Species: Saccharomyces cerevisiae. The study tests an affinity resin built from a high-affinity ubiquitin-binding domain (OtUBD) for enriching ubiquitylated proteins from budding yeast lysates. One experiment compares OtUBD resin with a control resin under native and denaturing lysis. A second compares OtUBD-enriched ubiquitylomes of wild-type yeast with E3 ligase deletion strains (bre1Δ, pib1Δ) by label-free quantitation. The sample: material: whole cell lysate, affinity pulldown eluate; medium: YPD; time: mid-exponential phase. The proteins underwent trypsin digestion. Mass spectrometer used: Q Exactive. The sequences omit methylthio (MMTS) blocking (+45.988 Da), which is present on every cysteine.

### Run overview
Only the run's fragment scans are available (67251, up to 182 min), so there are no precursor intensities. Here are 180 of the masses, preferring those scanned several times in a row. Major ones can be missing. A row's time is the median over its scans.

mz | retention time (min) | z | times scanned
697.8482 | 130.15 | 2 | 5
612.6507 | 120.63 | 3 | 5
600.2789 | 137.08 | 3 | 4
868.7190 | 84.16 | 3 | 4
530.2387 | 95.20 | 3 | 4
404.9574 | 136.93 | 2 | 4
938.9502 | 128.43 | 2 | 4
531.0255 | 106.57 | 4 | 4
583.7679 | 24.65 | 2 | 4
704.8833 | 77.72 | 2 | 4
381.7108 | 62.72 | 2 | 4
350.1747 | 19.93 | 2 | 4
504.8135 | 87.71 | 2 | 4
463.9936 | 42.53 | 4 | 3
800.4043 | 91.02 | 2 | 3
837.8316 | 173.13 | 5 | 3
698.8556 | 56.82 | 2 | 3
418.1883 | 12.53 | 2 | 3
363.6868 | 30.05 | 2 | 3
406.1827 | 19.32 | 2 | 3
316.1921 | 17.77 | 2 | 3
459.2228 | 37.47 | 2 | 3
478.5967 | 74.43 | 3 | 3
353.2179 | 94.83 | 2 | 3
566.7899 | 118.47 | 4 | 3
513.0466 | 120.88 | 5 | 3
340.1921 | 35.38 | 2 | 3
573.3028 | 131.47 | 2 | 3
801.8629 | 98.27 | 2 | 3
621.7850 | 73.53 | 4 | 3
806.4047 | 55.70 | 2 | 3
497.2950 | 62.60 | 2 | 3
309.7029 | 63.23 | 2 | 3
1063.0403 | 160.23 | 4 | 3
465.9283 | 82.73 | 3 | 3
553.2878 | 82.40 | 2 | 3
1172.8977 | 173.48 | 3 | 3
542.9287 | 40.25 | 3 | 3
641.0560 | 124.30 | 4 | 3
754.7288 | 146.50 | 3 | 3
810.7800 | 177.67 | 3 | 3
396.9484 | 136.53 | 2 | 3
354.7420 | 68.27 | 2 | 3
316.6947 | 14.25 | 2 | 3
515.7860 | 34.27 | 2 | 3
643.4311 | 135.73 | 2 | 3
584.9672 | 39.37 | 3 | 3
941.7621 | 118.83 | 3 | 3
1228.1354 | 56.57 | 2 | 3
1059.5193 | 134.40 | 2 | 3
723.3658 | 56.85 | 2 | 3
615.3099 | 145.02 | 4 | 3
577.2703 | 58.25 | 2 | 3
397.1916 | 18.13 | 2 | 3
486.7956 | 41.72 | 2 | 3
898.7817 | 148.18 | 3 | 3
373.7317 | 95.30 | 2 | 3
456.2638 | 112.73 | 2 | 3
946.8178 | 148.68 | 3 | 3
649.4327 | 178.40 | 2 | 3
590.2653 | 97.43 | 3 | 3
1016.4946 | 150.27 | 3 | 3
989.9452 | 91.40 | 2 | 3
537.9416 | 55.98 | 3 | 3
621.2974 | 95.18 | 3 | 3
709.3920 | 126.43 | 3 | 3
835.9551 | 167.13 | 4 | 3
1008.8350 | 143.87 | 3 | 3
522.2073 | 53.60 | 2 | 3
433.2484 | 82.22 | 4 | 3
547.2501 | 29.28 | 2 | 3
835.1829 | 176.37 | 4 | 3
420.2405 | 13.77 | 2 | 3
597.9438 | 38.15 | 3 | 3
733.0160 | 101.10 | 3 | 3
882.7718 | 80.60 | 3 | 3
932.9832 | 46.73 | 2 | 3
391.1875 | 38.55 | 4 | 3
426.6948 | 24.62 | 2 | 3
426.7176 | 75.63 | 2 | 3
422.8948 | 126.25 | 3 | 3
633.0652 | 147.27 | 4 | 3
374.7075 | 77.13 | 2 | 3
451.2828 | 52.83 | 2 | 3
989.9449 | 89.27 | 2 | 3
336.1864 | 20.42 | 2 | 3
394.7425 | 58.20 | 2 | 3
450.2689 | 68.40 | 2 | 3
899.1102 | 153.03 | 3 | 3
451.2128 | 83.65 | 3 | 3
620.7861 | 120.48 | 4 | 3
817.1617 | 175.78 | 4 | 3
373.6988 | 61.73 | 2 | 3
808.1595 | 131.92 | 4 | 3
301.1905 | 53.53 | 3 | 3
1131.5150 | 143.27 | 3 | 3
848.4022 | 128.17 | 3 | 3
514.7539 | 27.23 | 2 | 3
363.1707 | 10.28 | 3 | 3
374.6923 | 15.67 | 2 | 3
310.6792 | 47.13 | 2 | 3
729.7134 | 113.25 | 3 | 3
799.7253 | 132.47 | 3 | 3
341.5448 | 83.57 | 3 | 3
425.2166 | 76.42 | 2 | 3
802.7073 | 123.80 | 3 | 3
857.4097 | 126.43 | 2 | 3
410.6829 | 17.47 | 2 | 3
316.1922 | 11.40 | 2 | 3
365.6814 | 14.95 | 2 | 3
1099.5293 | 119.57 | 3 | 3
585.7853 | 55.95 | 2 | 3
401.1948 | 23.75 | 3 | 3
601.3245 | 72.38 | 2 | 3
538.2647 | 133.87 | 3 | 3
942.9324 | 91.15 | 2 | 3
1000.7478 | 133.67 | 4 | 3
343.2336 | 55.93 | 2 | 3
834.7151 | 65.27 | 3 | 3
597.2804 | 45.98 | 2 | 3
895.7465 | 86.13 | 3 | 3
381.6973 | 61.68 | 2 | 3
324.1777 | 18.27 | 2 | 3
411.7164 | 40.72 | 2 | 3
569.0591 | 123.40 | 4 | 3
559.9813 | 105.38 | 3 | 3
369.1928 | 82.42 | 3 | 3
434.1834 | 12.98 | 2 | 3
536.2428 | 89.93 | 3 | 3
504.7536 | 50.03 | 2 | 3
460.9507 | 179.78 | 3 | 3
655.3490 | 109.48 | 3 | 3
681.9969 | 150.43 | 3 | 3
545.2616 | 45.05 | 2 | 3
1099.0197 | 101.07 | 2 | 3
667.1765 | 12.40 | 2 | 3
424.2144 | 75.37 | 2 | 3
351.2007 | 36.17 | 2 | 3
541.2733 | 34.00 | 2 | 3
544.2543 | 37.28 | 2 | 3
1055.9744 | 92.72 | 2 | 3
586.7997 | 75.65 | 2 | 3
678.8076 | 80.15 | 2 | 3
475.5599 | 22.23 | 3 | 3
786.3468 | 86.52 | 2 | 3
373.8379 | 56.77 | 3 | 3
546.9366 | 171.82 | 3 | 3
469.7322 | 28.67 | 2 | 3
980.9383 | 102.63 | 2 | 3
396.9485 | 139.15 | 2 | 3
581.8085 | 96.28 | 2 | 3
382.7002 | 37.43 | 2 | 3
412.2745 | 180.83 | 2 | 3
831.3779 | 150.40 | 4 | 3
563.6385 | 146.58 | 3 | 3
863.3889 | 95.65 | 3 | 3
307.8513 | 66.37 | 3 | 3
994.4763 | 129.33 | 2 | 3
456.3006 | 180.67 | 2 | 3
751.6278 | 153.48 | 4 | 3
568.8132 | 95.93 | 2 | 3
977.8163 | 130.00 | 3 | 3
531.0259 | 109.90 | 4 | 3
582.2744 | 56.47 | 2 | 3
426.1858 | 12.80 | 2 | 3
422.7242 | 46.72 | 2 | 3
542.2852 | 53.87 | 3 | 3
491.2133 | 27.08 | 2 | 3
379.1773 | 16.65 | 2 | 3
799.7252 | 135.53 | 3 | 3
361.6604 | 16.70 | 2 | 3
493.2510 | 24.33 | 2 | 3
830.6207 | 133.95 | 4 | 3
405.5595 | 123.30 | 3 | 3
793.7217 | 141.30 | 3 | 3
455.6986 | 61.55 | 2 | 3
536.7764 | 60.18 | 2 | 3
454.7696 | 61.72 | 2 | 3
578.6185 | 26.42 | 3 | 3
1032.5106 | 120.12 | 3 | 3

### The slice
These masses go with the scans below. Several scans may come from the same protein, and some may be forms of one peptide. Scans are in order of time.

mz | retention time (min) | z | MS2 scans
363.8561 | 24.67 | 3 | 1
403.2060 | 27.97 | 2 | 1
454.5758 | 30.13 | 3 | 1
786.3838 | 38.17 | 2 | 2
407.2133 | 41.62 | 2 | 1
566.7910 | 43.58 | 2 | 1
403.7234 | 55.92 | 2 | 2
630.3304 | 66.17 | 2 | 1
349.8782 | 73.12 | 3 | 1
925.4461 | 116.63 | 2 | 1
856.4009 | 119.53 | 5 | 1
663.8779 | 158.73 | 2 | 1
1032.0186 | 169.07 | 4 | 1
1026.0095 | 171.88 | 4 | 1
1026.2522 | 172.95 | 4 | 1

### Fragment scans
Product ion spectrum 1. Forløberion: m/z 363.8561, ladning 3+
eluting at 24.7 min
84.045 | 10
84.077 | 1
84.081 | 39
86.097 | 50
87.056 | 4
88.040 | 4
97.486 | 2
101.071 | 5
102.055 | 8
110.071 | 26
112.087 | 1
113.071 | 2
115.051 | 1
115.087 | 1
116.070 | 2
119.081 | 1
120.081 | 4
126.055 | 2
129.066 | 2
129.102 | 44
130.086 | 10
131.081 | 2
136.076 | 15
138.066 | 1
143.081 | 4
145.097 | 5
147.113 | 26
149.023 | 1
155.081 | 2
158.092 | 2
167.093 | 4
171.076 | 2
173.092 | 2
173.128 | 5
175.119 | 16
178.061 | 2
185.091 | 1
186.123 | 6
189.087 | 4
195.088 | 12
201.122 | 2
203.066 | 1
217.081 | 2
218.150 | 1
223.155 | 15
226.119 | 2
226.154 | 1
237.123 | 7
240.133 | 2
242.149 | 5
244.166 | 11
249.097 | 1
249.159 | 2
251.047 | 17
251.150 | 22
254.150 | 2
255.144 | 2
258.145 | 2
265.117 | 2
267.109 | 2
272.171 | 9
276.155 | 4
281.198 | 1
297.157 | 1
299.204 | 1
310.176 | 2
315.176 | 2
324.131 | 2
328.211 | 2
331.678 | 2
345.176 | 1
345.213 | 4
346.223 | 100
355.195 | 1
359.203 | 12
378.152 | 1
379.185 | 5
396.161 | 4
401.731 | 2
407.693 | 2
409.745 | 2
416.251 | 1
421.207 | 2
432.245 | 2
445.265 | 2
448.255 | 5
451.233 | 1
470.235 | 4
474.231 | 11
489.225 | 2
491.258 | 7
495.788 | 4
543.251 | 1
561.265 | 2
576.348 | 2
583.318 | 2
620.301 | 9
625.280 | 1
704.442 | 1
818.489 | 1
Match: GKIETSDSPR [99%]
Protein: Protein BNI4 (BNI4, P53858)
Fragment ions:
mz,ion
175.12,y1
272.17,y2
359.20,y3
474.23,y4
561.27,y5
186.12,b2
299.20,b3
158.09,y1-NH3
255.14,y2-NH3
543.25,y5-H2O
281.20,b3-H2O
84.05,Imm-E-H2O
84.08,Imm-K-NH3
86.10,Imm-L/I
88.04,Imm-D
102.06,Imm-E
112.09,Imm-R-NH3

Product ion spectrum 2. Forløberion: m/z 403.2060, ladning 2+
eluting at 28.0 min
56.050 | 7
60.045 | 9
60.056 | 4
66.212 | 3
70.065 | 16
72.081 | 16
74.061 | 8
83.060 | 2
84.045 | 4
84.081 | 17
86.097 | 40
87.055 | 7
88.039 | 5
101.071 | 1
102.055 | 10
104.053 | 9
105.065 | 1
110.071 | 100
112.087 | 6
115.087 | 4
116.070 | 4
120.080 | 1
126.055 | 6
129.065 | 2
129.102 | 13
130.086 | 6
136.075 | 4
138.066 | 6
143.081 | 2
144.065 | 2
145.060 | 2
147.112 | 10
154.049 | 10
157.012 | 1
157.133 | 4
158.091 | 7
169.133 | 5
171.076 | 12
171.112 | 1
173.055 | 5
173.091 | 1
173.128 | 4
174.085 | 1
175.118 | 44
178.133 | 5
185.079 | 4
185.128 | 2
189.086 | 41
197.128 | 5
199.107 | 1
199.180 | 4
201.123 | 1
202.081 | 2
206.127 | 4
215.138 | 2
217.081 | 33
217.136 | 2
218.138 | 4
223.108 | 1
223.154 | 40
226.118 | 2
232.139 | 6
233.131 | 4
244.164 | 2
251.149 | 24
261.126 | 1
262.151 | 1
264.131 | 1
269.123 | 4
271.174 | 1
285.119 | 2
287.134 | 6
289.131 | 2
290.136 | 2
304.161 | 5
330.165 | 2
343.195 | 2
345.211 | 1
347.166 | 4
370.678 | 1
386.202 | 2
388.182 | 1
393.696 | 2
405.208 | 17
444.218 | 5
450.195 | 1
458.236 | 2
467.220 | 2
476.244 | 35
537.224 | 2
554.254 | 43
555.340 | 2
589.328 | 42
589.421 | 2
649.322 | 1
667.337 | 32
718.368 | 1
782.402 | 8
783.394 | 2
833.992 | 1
Match: SELATER [99%]
Protein: High-affinity nicotinic acid transporter (TNA1, P53322)
Fragment ions:
mz,ion
175.12,y1
304.16,y2
405.21,y3
476.24,y4
589.33,y5
718.37,y6
217.08,b2
330.17,b3
158.09,y1-NH3
287.13,y2-NH3
388.18,y3-NH3
458.24,y4-H2O
60.05,a1
189.09,a2
74.06,Imm-T
84.05,Imm-E-H2O
86.10,Imm-L/I
102.06,Imm-E
112.09,Imm-R-NH3

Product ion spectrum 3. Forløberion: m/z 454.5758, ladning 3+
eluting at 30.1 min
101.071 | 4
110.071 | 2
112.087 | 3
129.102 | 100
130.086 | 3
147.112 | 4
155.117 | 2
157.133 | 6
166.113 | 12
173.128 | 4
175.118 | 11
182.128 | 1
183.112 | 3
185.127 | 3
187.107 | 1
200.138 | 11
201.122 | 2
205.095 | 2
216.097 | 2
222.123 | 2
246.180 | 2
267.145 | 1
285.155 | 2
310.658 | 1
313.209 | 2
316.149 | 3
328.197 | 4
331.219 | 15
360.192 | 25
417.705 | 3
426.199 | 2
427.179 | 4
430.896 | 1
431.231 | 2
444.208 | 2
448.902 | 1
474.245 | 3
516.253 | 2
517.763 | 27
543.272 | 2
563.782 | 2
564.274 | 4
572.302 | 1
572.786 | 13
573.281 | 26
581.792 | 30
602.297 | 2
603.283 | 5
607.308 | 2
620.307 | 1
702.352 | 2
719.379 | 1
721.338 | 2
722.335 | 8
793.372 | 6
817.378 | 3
Match: AKQSLDVSSDRR [99%]
Protein: Large ribosomal subunit protein uL24B (RPL26B, P53221) (or a close relative)
Fragment ions:
mz,ion
175.12,y1
331.22,y2
166.11,y2++
267.15,y4++
620.31,y5
310.66,y5++
719.38,y6
360.19,y6++
417.71,y7++
474.25,y8++
517.76,y9++
581.79,y10++
430.90,y11+++
200.14,b2
328.20,b3
516.25,b10++
313.21,y2-H2O
602.30,y5-H2O
603.28,y5-NH3
702.35,y6-NH3
817.38,y7-NH3
572.79,y10-H2O++
573.28,y10-NH3++
182.13,b2-H2O
183.11,b2-NH3
448.90,precursor-NH3+++
173.13,int(SL-CO)
187.11,int(VS)
201.12,int(SL)
216.10,int(QS)
316.15,int(SLD)
444.21,int(QSLD)
101.07,Imm-Q
112.09,Imm-R-NH3

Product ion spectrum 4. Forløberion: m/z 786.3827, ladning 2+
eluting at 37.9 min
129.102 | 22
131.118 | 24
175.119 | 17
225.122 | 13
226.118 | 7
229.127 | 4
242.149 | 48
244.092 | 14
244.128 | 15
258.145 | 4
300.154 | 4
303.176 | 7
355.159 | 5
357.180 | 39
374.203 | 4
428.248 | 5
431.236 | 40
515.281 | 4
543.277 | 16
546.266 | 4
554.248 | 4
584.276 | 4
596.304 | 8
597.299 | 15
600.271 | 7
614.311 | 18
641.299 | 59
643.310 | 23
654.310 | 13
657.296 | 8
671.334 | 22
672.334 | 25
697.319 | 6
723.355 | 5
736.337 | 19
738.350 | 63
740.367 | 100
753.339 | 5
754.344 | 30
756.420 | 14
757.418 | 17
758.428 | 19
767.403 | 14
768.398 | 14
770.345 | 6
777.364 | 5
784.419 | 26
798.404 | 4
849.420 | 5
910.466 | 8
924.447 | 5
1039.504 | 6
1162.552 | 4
Match: unassigned

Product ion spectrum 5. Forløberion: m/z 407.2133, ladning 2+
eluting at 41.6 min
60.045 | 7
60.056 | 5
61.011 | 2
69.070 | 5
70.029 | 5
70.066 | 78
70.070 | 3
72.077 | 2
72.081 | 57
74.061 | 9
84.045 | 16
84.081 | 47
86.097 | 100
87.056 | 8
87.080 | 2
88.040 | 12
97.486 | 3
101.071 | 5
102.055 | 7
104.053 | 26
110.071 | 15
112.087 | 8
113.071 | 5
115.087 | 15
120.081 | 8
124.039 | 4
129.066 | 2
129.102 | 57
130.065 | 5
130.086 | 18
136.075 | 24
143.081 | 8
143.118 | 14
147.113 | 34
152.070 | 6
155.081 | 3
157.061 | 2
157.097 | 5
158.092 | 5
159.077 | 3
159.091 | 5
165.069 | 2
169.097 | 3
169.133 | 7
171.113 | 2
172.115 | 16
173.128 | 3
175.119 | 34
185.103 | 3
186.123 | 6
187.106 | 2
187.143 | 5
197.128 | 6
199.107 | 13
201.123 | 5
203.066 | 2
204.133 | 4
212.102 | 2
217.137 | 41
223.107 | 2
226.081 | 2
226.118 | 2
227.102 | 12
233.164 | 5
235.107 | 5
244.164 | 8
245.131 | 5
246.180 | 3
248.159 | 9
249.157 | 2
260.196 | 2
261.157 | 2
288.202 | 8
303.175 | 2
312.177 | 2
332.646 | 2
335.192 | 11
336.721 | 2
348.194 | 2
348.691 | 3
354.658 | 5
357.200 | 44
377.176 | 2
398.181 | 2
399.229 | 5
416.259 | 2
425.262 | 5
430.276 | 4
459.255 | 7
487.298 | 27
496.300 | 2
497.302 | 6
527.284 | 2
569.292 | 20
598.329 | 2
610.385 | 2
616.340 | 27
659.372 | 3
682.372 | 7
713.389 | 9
Match: MLYASTK [70%]; alternatively other [30%]
Protein: Twinfilin-1 (TWF1, P53250), if the peptide is right
Fragment ions:
mz,ion
147.11,y1
248.16,y2
335.19,y3
569.29,y5
682.37,y6
245.13,b2
129.10,y1-H2O
130.09,y1-NH3
217.14,a2
60.05,Imm-S
74.06,Imm-T
84.08,Imm-K-NH3
86.10,Imm-L/I
104.05,Imm-M
136.08,Imm-Y
Probably co-isolated: VPEALQR, charge 2, m/z 406.74; its peaks: y1 175.12, b2 197.13, y2 303.18, y3 416.26, y4 487.30, y5 616.34, y6 713.39

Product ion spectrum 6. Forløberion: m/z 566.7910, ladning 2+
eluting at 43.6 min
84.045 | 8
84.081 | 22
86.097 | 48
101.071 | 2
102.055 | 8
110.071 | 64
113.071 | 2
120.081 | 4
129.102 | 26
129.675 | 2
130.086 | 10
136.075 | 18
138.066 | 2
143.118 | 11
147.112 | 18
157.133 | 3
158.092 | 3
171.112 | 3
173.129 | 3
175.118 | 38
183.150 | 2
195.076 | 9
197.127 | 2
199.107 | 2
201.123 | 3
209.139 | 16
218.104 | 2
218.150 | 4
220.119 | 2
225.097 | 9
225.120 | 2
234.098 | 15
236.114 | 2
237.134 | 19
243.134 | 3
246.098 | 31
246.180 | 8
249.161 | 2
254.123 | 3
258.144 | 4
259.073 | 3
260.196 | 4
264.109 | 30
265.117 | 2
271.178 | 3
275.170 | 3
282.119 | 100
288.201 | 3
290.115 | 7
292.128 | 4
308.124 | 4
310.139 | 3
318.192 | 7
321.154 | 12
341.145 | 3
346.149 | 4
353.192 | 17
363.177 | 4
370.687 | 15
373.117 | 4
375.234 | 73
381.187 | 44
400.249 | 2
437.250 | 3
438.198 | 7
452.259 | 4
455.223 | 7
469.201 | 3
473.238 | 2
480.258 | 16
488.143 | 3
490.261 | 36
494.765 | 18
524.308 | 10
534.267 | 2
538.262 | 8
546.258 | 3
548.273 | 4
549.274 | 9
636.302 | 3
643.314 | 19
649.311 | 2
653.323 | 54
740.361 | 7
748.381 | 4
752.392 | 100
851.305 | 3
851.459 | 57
Match: GSHVVYN[+0.9840]SIR [99%]
Protein: ATP-dependent 6-phosphofructokinase subunit beta (PFK2, P16862)
Fragment ions:
mz,ion
175.12,y1
288.20,y2
375.23,y3
490.26,y4
653.32,y5
752.39,y6
851.46,y7
494.77,y8++
282.12,b3
381.19,b4
480.26,b5
643.31,b6
158.09,y1-NH3
271.18,y2-NH3
473.24,y4-NH3
636.30,y5-NH3
264.11,b3-H2O
363.18,b4-H2O
254.12,a3
353.19,a4
452.26,a5
173.13,int(SI-CO)
201.12,int(SI)
209.14,int(HV-CO)
225.10,int(SH)
237.13,int(HV)
86.10,Imm-L/I
110.07,Imm-H
136.08,Imm-Y

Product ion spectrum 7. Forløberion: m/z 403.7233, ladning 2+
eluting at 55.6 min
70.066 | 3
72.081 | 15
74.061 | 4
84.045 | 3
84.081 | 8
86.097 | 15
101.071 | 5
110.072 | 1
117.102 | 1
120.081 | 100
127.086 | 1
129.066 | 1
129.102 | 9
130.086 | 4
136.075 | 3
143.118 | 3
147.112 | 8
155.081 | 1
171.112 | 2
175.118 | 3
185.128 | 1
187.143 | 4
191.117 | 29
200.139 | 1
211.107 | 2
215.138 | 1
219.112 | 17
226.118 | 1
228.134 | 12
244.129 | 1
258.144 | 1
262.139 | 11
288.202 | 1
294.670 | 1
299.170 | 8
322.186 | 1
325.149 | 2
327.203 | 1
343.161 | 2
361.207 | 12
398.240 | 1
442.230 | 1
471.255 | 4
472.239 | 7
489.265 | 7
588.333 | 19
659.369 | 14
Match: FAVQVDK [99%]
Protein: Large ribosomal subunit protein uL24B (RPL26B, P53221) (or a close relative)
Fragment ions:
mz,ion
147.11,y1
262.14,y2
361.21,y3
489.27,y4
588.33,y5
294.67,y5++
659.37,y6
219.11,b2
129.10,y1-H2O
130.09,y1-NH3
244.13,y2-H2O
471.26,y4-H2O
472.24,y4-NH3
191.12,a2
143.12,int(AV-CO)
171.11,int(AV)
200.14,int(VQ-CO)
228.13,int(VQ)
299.17,int(AVQ)
327.20,int(VQV)
343.16,int(QVD)
398.24,int(AVQV)
442.23,int(VQVD)
72.08,Imm-V
84.05,Imm-Q-NH3
84.08,Imm-K-NH3
101.07,Imm-Q
120.08,Imm-F

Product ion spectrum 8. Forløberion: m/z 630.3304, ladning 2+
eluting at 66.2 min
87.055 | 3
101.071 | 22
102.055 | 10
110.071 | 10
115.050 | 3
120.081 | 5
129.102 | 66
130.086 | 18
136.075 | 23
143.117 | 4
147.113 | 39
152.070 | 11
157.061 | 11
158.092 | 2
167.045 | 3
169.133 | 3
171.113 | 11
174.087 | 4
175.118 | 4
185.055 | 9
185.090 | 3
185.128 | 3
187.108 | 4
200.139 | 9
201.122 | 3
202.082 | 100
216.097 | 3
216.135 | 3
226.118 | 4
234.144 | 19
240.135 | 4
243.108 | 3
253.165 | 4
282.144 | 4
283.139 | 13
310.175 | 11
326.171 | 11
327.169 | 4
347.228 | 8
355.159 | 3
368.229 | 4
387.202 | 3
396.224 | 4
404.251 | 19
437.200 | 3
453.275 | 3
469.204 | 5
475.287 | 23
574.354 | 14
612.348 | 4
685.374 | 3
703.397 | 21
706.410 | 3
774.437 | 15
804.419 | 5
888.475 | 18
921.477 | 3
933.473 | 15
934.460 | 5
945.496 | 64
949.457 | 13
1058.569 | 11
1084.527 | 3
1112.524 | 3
Match: SNIGNAEVAGLSK [99%]
Protein: High-affinity nicotinic acid transporter (TNA1, P53322)
Fragment ions:
mz,ion
147.11,y1
234.14,y2
347.23,y3
404.25,y4
475.29,y5
574.35,y6
703.40,y7
774.44,y8
888.48,y9
945.50,y10
1058.57,y11
202.08,b2
129.10,y1-H2O
130.09,y1-NH3
216.14,y2-H2O
185.06,b2-NH3
355.16,b4-NH3
469.20,b5-NH3
174.09,a2
143.12,int(IG-CO)
171.11,int(IG)
201.12,int(LS)
243.11,int(GNA)
87.06,Imm-N
102.06,Imm-E

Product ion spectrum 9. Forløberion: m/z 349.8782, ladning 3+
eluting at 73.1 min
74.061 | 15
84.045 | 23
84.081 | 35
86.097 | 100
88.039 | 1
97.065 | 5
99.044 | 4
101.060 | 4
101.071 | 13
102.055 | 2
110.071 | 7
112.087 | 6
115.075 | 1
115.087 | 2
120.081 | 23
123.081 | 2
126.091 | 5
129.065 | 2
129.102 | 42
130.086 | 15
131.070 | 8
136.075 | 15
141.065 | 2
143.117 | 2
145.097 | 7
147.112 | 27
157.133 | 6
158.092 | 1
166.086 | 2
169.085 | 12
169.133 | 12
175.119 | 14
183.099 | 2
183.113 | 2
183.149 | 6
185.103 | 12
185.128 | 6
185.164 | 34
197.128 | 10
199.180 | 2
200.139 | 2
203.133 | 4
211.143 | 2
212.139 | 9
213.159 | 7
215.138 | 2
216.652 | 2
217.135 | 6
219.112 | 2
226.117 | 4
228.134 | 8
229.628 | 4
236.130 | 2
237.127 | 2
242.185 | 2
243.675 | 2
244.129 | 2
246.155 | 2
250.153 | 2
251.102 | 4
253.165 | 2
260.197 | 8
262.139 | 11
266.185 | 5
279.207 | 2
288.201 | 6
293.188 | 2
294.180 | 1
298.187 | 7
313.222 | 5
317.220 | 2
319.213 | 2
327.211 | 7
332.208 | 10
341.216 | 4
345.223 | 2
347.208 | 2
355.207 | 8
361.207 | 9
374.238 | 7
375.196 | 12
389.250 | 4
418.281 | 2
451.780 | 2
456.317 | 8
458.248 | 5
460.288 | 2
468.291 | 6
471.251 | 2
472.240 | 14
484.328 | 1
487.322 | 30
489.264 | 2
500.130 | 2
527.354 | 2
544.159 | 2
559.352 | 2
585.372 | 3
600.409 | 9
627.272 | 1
Against scan 7, this peptide measures about 241.18 Da heavier. Recurring here: that scan's y1, y2, y3 and y4. Moved by the same mass: that scan's b2 to 460.29 (b4 here).
Match: LKFAVQVDK [99%]
Protein: Large ribosomal subunit protein uL24B (RPL26B, P53221) (or a close relative)
Fragment ions:
mz,ion
147.11,y1
74.06,y1++
262.14,y2
361.21,y3
489.26,y4
242.19,b2
389.25,b3
460.29,b4
559.35,b5
129.10,y1-H2O
130.09,y1-NH3
244.13,y2-H2O
471.25,y4-H2O
472.24,y4-NH3
236.13,y4-H2O++
347.21,int(KFA)
84.05,Imm-Q-NH3
84.08,Imm-K-NH3
86.10,Imm-L/I
88.04,Imm-D
101.07,Imm-Q
120.08,Imm-F

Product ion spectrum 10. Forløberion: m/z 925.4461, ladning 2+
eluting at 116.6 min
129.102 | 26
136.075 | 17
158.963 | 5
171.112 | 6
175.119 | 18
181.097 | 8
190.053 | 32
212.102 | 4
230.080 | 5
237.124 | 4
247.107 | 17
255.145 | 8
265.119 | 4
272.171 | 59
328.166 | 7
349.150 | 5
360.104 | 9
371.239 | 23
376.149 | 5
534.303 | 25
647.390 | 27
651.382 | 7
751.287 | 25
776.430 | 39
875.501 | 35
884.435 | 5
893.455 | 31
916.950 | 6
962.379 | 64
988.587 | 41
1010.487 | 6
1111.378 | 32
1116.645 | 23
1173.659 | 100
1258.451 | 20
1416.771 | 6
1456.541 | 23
Match: unknown

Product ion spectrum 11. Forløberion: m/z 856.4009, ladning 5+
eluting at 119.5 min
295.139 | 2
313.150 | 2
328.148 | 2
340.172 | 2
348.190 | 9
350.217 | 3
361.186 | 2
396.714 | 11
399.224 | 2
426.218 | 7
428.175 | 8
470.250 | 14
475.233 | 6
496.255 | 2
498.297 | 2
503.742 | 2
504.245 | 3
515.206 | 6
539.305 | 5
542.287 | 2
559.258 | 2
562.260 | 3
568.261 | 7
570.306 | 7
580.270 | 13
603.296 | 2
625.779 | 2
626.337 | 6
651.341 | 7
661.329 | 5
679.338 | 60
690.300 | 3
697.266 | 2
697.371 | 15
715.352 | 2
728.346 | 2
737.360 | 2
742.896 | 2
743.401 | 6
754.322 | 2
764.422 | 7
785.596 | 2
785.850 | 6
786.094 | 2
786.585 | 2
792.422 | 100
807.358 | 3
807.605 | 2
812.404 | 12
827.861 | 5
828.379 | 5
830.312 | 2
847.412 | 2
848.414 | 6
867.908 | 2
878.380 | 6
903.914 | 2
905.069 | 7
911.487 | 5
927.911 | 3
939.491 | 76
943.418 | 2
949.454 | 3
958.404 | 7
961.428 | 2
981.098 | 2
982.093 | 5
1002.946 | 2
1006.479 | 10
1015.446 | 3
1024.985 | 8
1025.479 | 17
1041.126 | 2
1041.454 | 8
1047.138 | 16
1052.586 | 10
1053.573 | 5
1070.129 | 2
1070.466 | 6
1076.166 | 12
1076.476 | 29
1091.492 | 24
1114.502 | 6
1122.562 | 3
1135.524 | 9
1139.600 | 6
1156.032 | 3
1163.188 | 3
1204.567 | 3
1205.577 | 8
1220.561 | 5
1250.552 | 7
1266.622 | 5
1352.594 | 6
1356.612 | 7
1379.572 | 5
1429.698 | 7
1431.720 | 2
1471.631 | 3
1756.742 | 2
Match: HLVDDVLFISPTNDGSEEKPTEVTFQEDEGHDASLHNR [99%]
Protein: High-affinity nicotinic acid transporter (TNA1, P53322)
Fragment ions:
mz,ion
426.22,y3
539.31,y4
626.34,y5
697.37,y6
812.40,y7
949.45,y8
475.23,y8++
1006.48,y9
503.74,y9++
1135.52,y10
568.26,y10++
1250.55,y11
625.78,y11++
1379.57,y12
690.30,y12++
754.32,y13++
827.86,y14++
878.38,y15++
927.91,y16++
1091.49,y19++
1356.61,y24++
981.10,y26+++
1047.14,y28+++
350.22,b3
580.27,b5
679.34,b6
340.17,b6++
792.42,b7
396.71,b7++
939.49,b8
470.25,b8++
1052.59,b9
1139.60,b10
570.31,b10++
559.26,y10-H2O++
562.26,b5-H2O
661.33,b6-H2O
847.41,b16-NH3++
651.34,a6
764.42,a7
295.14,int(PTN-H2O)
313.15,int(PTN)
328.15,int(PTE)
348.19,int(FIS)
399.22,int(ISPT)
428.18,int(PTND)
504.25,y9++ iso1

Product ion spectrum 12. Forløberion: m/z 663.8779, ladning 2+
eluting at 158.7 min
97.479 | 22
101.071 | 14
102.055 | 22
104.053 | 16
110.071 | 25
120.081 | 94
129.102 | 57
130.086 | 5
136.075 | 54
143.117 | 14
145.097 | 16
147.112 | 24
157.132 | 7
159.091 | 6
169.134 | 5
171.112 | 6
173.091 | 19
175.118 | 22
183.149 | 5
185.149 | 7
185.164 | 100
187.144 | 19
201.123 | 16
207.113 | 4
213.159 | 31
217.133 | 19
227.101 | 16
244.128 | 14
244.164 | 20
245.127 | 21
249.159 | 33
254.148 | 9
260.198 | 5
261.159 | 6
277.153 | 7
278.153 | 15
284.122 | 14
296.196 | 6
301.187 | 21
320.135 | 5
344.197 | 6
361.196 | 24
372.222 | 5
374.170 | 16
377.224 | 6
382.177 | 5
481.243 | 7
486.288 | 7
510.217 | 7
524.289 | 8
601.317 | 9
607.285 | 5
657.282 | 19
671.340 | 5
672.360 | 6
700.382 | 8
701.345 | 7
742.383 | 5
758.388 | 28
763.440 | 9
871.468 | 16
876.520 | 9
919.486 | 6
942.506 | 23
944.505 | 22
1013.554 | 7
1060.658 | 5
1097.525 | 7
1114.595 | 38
Match: VITAALSFFVMK [99%]
Protein: CDP-diacylglycerol--inositol 3-phosphatidyltransferase (PIS1, P06197)
Fragment ions:
mz,ion
147.11,y1
278.15,y2
377.22,y3
524.29,y4
758.39,y6
871.47,y7
942.51,y8
1013.55,y9
1114.60,y10
213.16,b2
129.10,y1-H2O
130.09,y1-NH3
296.20,b3-H2O
185.16,a2
244.13,int(TAA)
382.18,int(SFF)
481.24,int(SFFV)
104.05,Imm-M
120.08,Imm-F

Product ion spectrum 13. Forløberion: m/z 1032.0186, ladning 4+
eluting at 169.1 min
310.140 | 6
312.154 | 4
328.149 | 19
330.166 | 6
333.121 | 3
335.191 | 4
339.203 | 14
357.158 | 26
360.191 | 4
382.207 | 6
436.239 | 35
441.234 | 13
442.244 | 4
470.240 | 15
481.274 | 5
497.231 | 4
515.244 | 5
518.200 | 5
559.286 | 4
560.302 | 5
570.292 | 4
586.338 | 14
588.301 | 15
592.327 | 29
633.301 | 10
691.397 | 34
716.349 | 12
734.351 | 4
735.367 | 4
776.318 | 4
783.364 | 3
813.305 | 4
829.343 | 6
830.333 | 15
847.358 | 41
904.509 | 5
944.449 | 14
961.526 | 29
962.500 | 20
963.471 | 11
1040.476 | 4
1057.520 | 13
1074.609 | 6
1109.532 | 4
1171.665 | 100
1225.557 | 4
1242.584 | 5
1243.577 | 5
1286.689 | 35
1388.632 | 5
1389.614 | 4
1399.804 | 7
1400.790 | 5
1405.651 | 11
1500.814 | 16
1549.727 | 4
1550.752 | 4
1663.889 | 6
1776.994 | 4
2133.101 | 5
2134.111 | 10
Match: DTLNAM[+15.9949]NAPLQGYPTELFPMQLYTLDPLGNVVGVTSTK [99%]
Protein: ATP-dependent 6-phosphofructokinase subunit beta (PFK2, P16862)
Fragment ions:
mz,ion
335.19,y3
436.24,y4
592.33,y6
691.40,y7
904.51,y9
961.53,y10
481.27,y10++
1074.61,y11
1171.67,y12
586.34,y12++
1286.69,y13
1500.81,y15
1663.89,y16
1776.99,y17
2133.10,y20
330.17,b3
515.24,b5
776.32,b7
847.36,b8
1242.58,b12
1405.65,b13
312.15,b3-H2O
497.23,b5-H2O
783.36,b8-CH4SO
829.34,b8-H2O
830.33,b8-NH3
1040.48,b10-NH3
1225.56,b12-NH3
1388.63,b13-NH3
310.14,int(PTE-H2O)
328.15,int(PTE)
333.12,int(NAM[+15.9949])
339.20,int(PLQ)
357.16,int(PMQ)
382.21,int(PLGN)
441.23,int(PTEL)
470.24,int(PMQL)
559.29,int(PLQGY)
588.30,int(PTELF)
633.30,int(PMQLY)
734.35,int(PMQLYT)
1243.58,b12 iso1
2134.11,y20 iso1

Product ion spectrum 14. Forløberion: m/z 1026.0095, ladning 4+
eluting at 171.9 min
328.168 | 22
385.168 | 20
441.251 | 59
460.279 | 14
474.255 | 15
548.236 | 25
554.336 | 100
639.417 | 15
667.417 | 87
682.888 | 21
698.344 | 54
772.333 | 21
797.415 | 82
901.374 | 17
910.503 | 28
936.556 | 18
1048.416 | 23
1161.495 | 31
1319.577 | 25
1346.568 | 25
Match: IPMVLIPATLSNNVPGTEYSLGSDTALNALM[+15.9949]EYCDVVK [90%]
Protein: ATP-dependent 6-phosphofructokinase subunit beta (PFK2, P16862)
Fragment ions:
mz,ion
460.28,y4
772.33,y6
901.37,y7
1048.42,y8
1161.50,y9
1346.57,y11
1319.58,y24++
441.25,b4
554.34,b5
667.42,b6
936.56,b9
328.17,int(PMV)
385.17,int(PGTE)
548.24,int(PGTEY)

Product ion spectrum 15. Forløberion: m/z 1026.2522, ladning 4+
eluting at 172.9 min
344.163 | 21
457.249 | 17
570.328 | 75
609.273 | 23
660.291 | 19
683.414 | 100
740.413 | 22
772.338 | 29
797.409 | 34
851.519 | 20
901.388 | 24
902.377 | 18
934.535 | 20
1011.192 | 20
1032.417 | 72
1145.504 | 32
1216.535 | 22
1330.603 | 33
Match: IPM[+15.9949]VLIPATLSNNVPGTEYSLGSDTALNALMEYCDVVK at M+1 [75%]; alternatively IPM[+15.9949]VLIPATLSNN[+0.9840]VPGTEYSLGSDTALNALMEYCDVVK [5%]; alternatively IPM[+15.9949]VLIPATLSN[+0.9840]NVPGTEYSLGSDTALNALMEYCDVVK [5%]; alternatively other [15%]
A deamidated peptide is hard to tell from a heavier isotope of the unmodified one.
Protein: ATP-dependent 6-phosphofructokinase subunit beta (PFK2, P16862)
Fragment ions (first sequence):
mz,ion
609.27,y5
772.34,y6
901.39,y7
1032.42,y8
1145.50,y9
1216.54,y10
1330.60,y11
457.25,b4
570.33,b5
683.41,b6
851.52,b8
934.54,b9-H2O
344.16,int(PM[+15.9949]V)

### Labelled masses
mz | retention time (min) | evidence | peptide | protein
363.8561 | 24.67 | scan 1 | GKIETSDSPR | BNI4
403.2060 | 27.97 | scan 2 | SELATER | TNA1
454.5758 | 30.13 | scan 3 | AKQSLDVSSDRR | RPL26B (or a close relative)
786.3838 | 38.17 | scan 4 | unlabelled | -
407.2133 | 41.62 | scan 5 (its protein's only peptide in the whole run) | MLYASTK (uncertain) | TWF1, if the peptide is right (rests on one peptide)
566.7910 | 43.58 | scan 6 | GSHVVYN[+0.9840]SIR | PFK2
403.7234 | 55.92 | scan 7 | FAVQVDK | RPL26B (or a close relative)
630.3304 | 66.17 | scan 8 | SNIGNAEVAGLSK | TNA1
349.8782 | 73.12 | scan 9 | LKFAVQVDK | RPL26B (or a close relative)
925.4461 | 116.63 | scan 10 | unlabelled | -
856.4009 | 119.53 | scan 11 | HLVDDVLFISPTNDGSEEKPTEVTFQEDEGHDASLHNR | TNA1
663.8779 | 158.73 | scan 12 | VITAALSFFVMK | PIS1
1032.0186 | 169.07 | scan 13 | DTLNAM[+15.9949]NAPLQGYPTELFPMQLYTLDPLGNVVGVTSTK | PFK2
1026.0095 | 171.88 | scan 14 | IPMVLIPATLSNNVPGTEYSLGSDTALNALM[+15.9949]EYCDVVK | PFK2
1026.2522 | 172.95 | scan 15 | IPM[+15.9949]VLIPATLSNNVPGTEYSLGSDTALNALMEYCDVVK at M+1 (uncertain) | PFK2

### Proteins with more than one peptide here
- Scans 2, 8 and 11: 3 peptides of High-affinity nicotinic acid transporter (TNA1, P53322). These scans cover residues 12-49, 55-61 and 108-120 of its 534 residues.
- Scans 3, 7 and 9: 3 peptides of Large ribosomal subunit protein uL24B (RPL26B, P53221). These scans cover residues 2-13 and 76-84 of its 127 residues. Each could also come from a close relative.
- Scans 6, 13, 14 and 15: 3 peptides of ATP-dependent 6-phosphofructokinase subunit beta (PFK2, P16862). These scans cover residues 107-144, 708-745 and 914-923 of its 959 residues.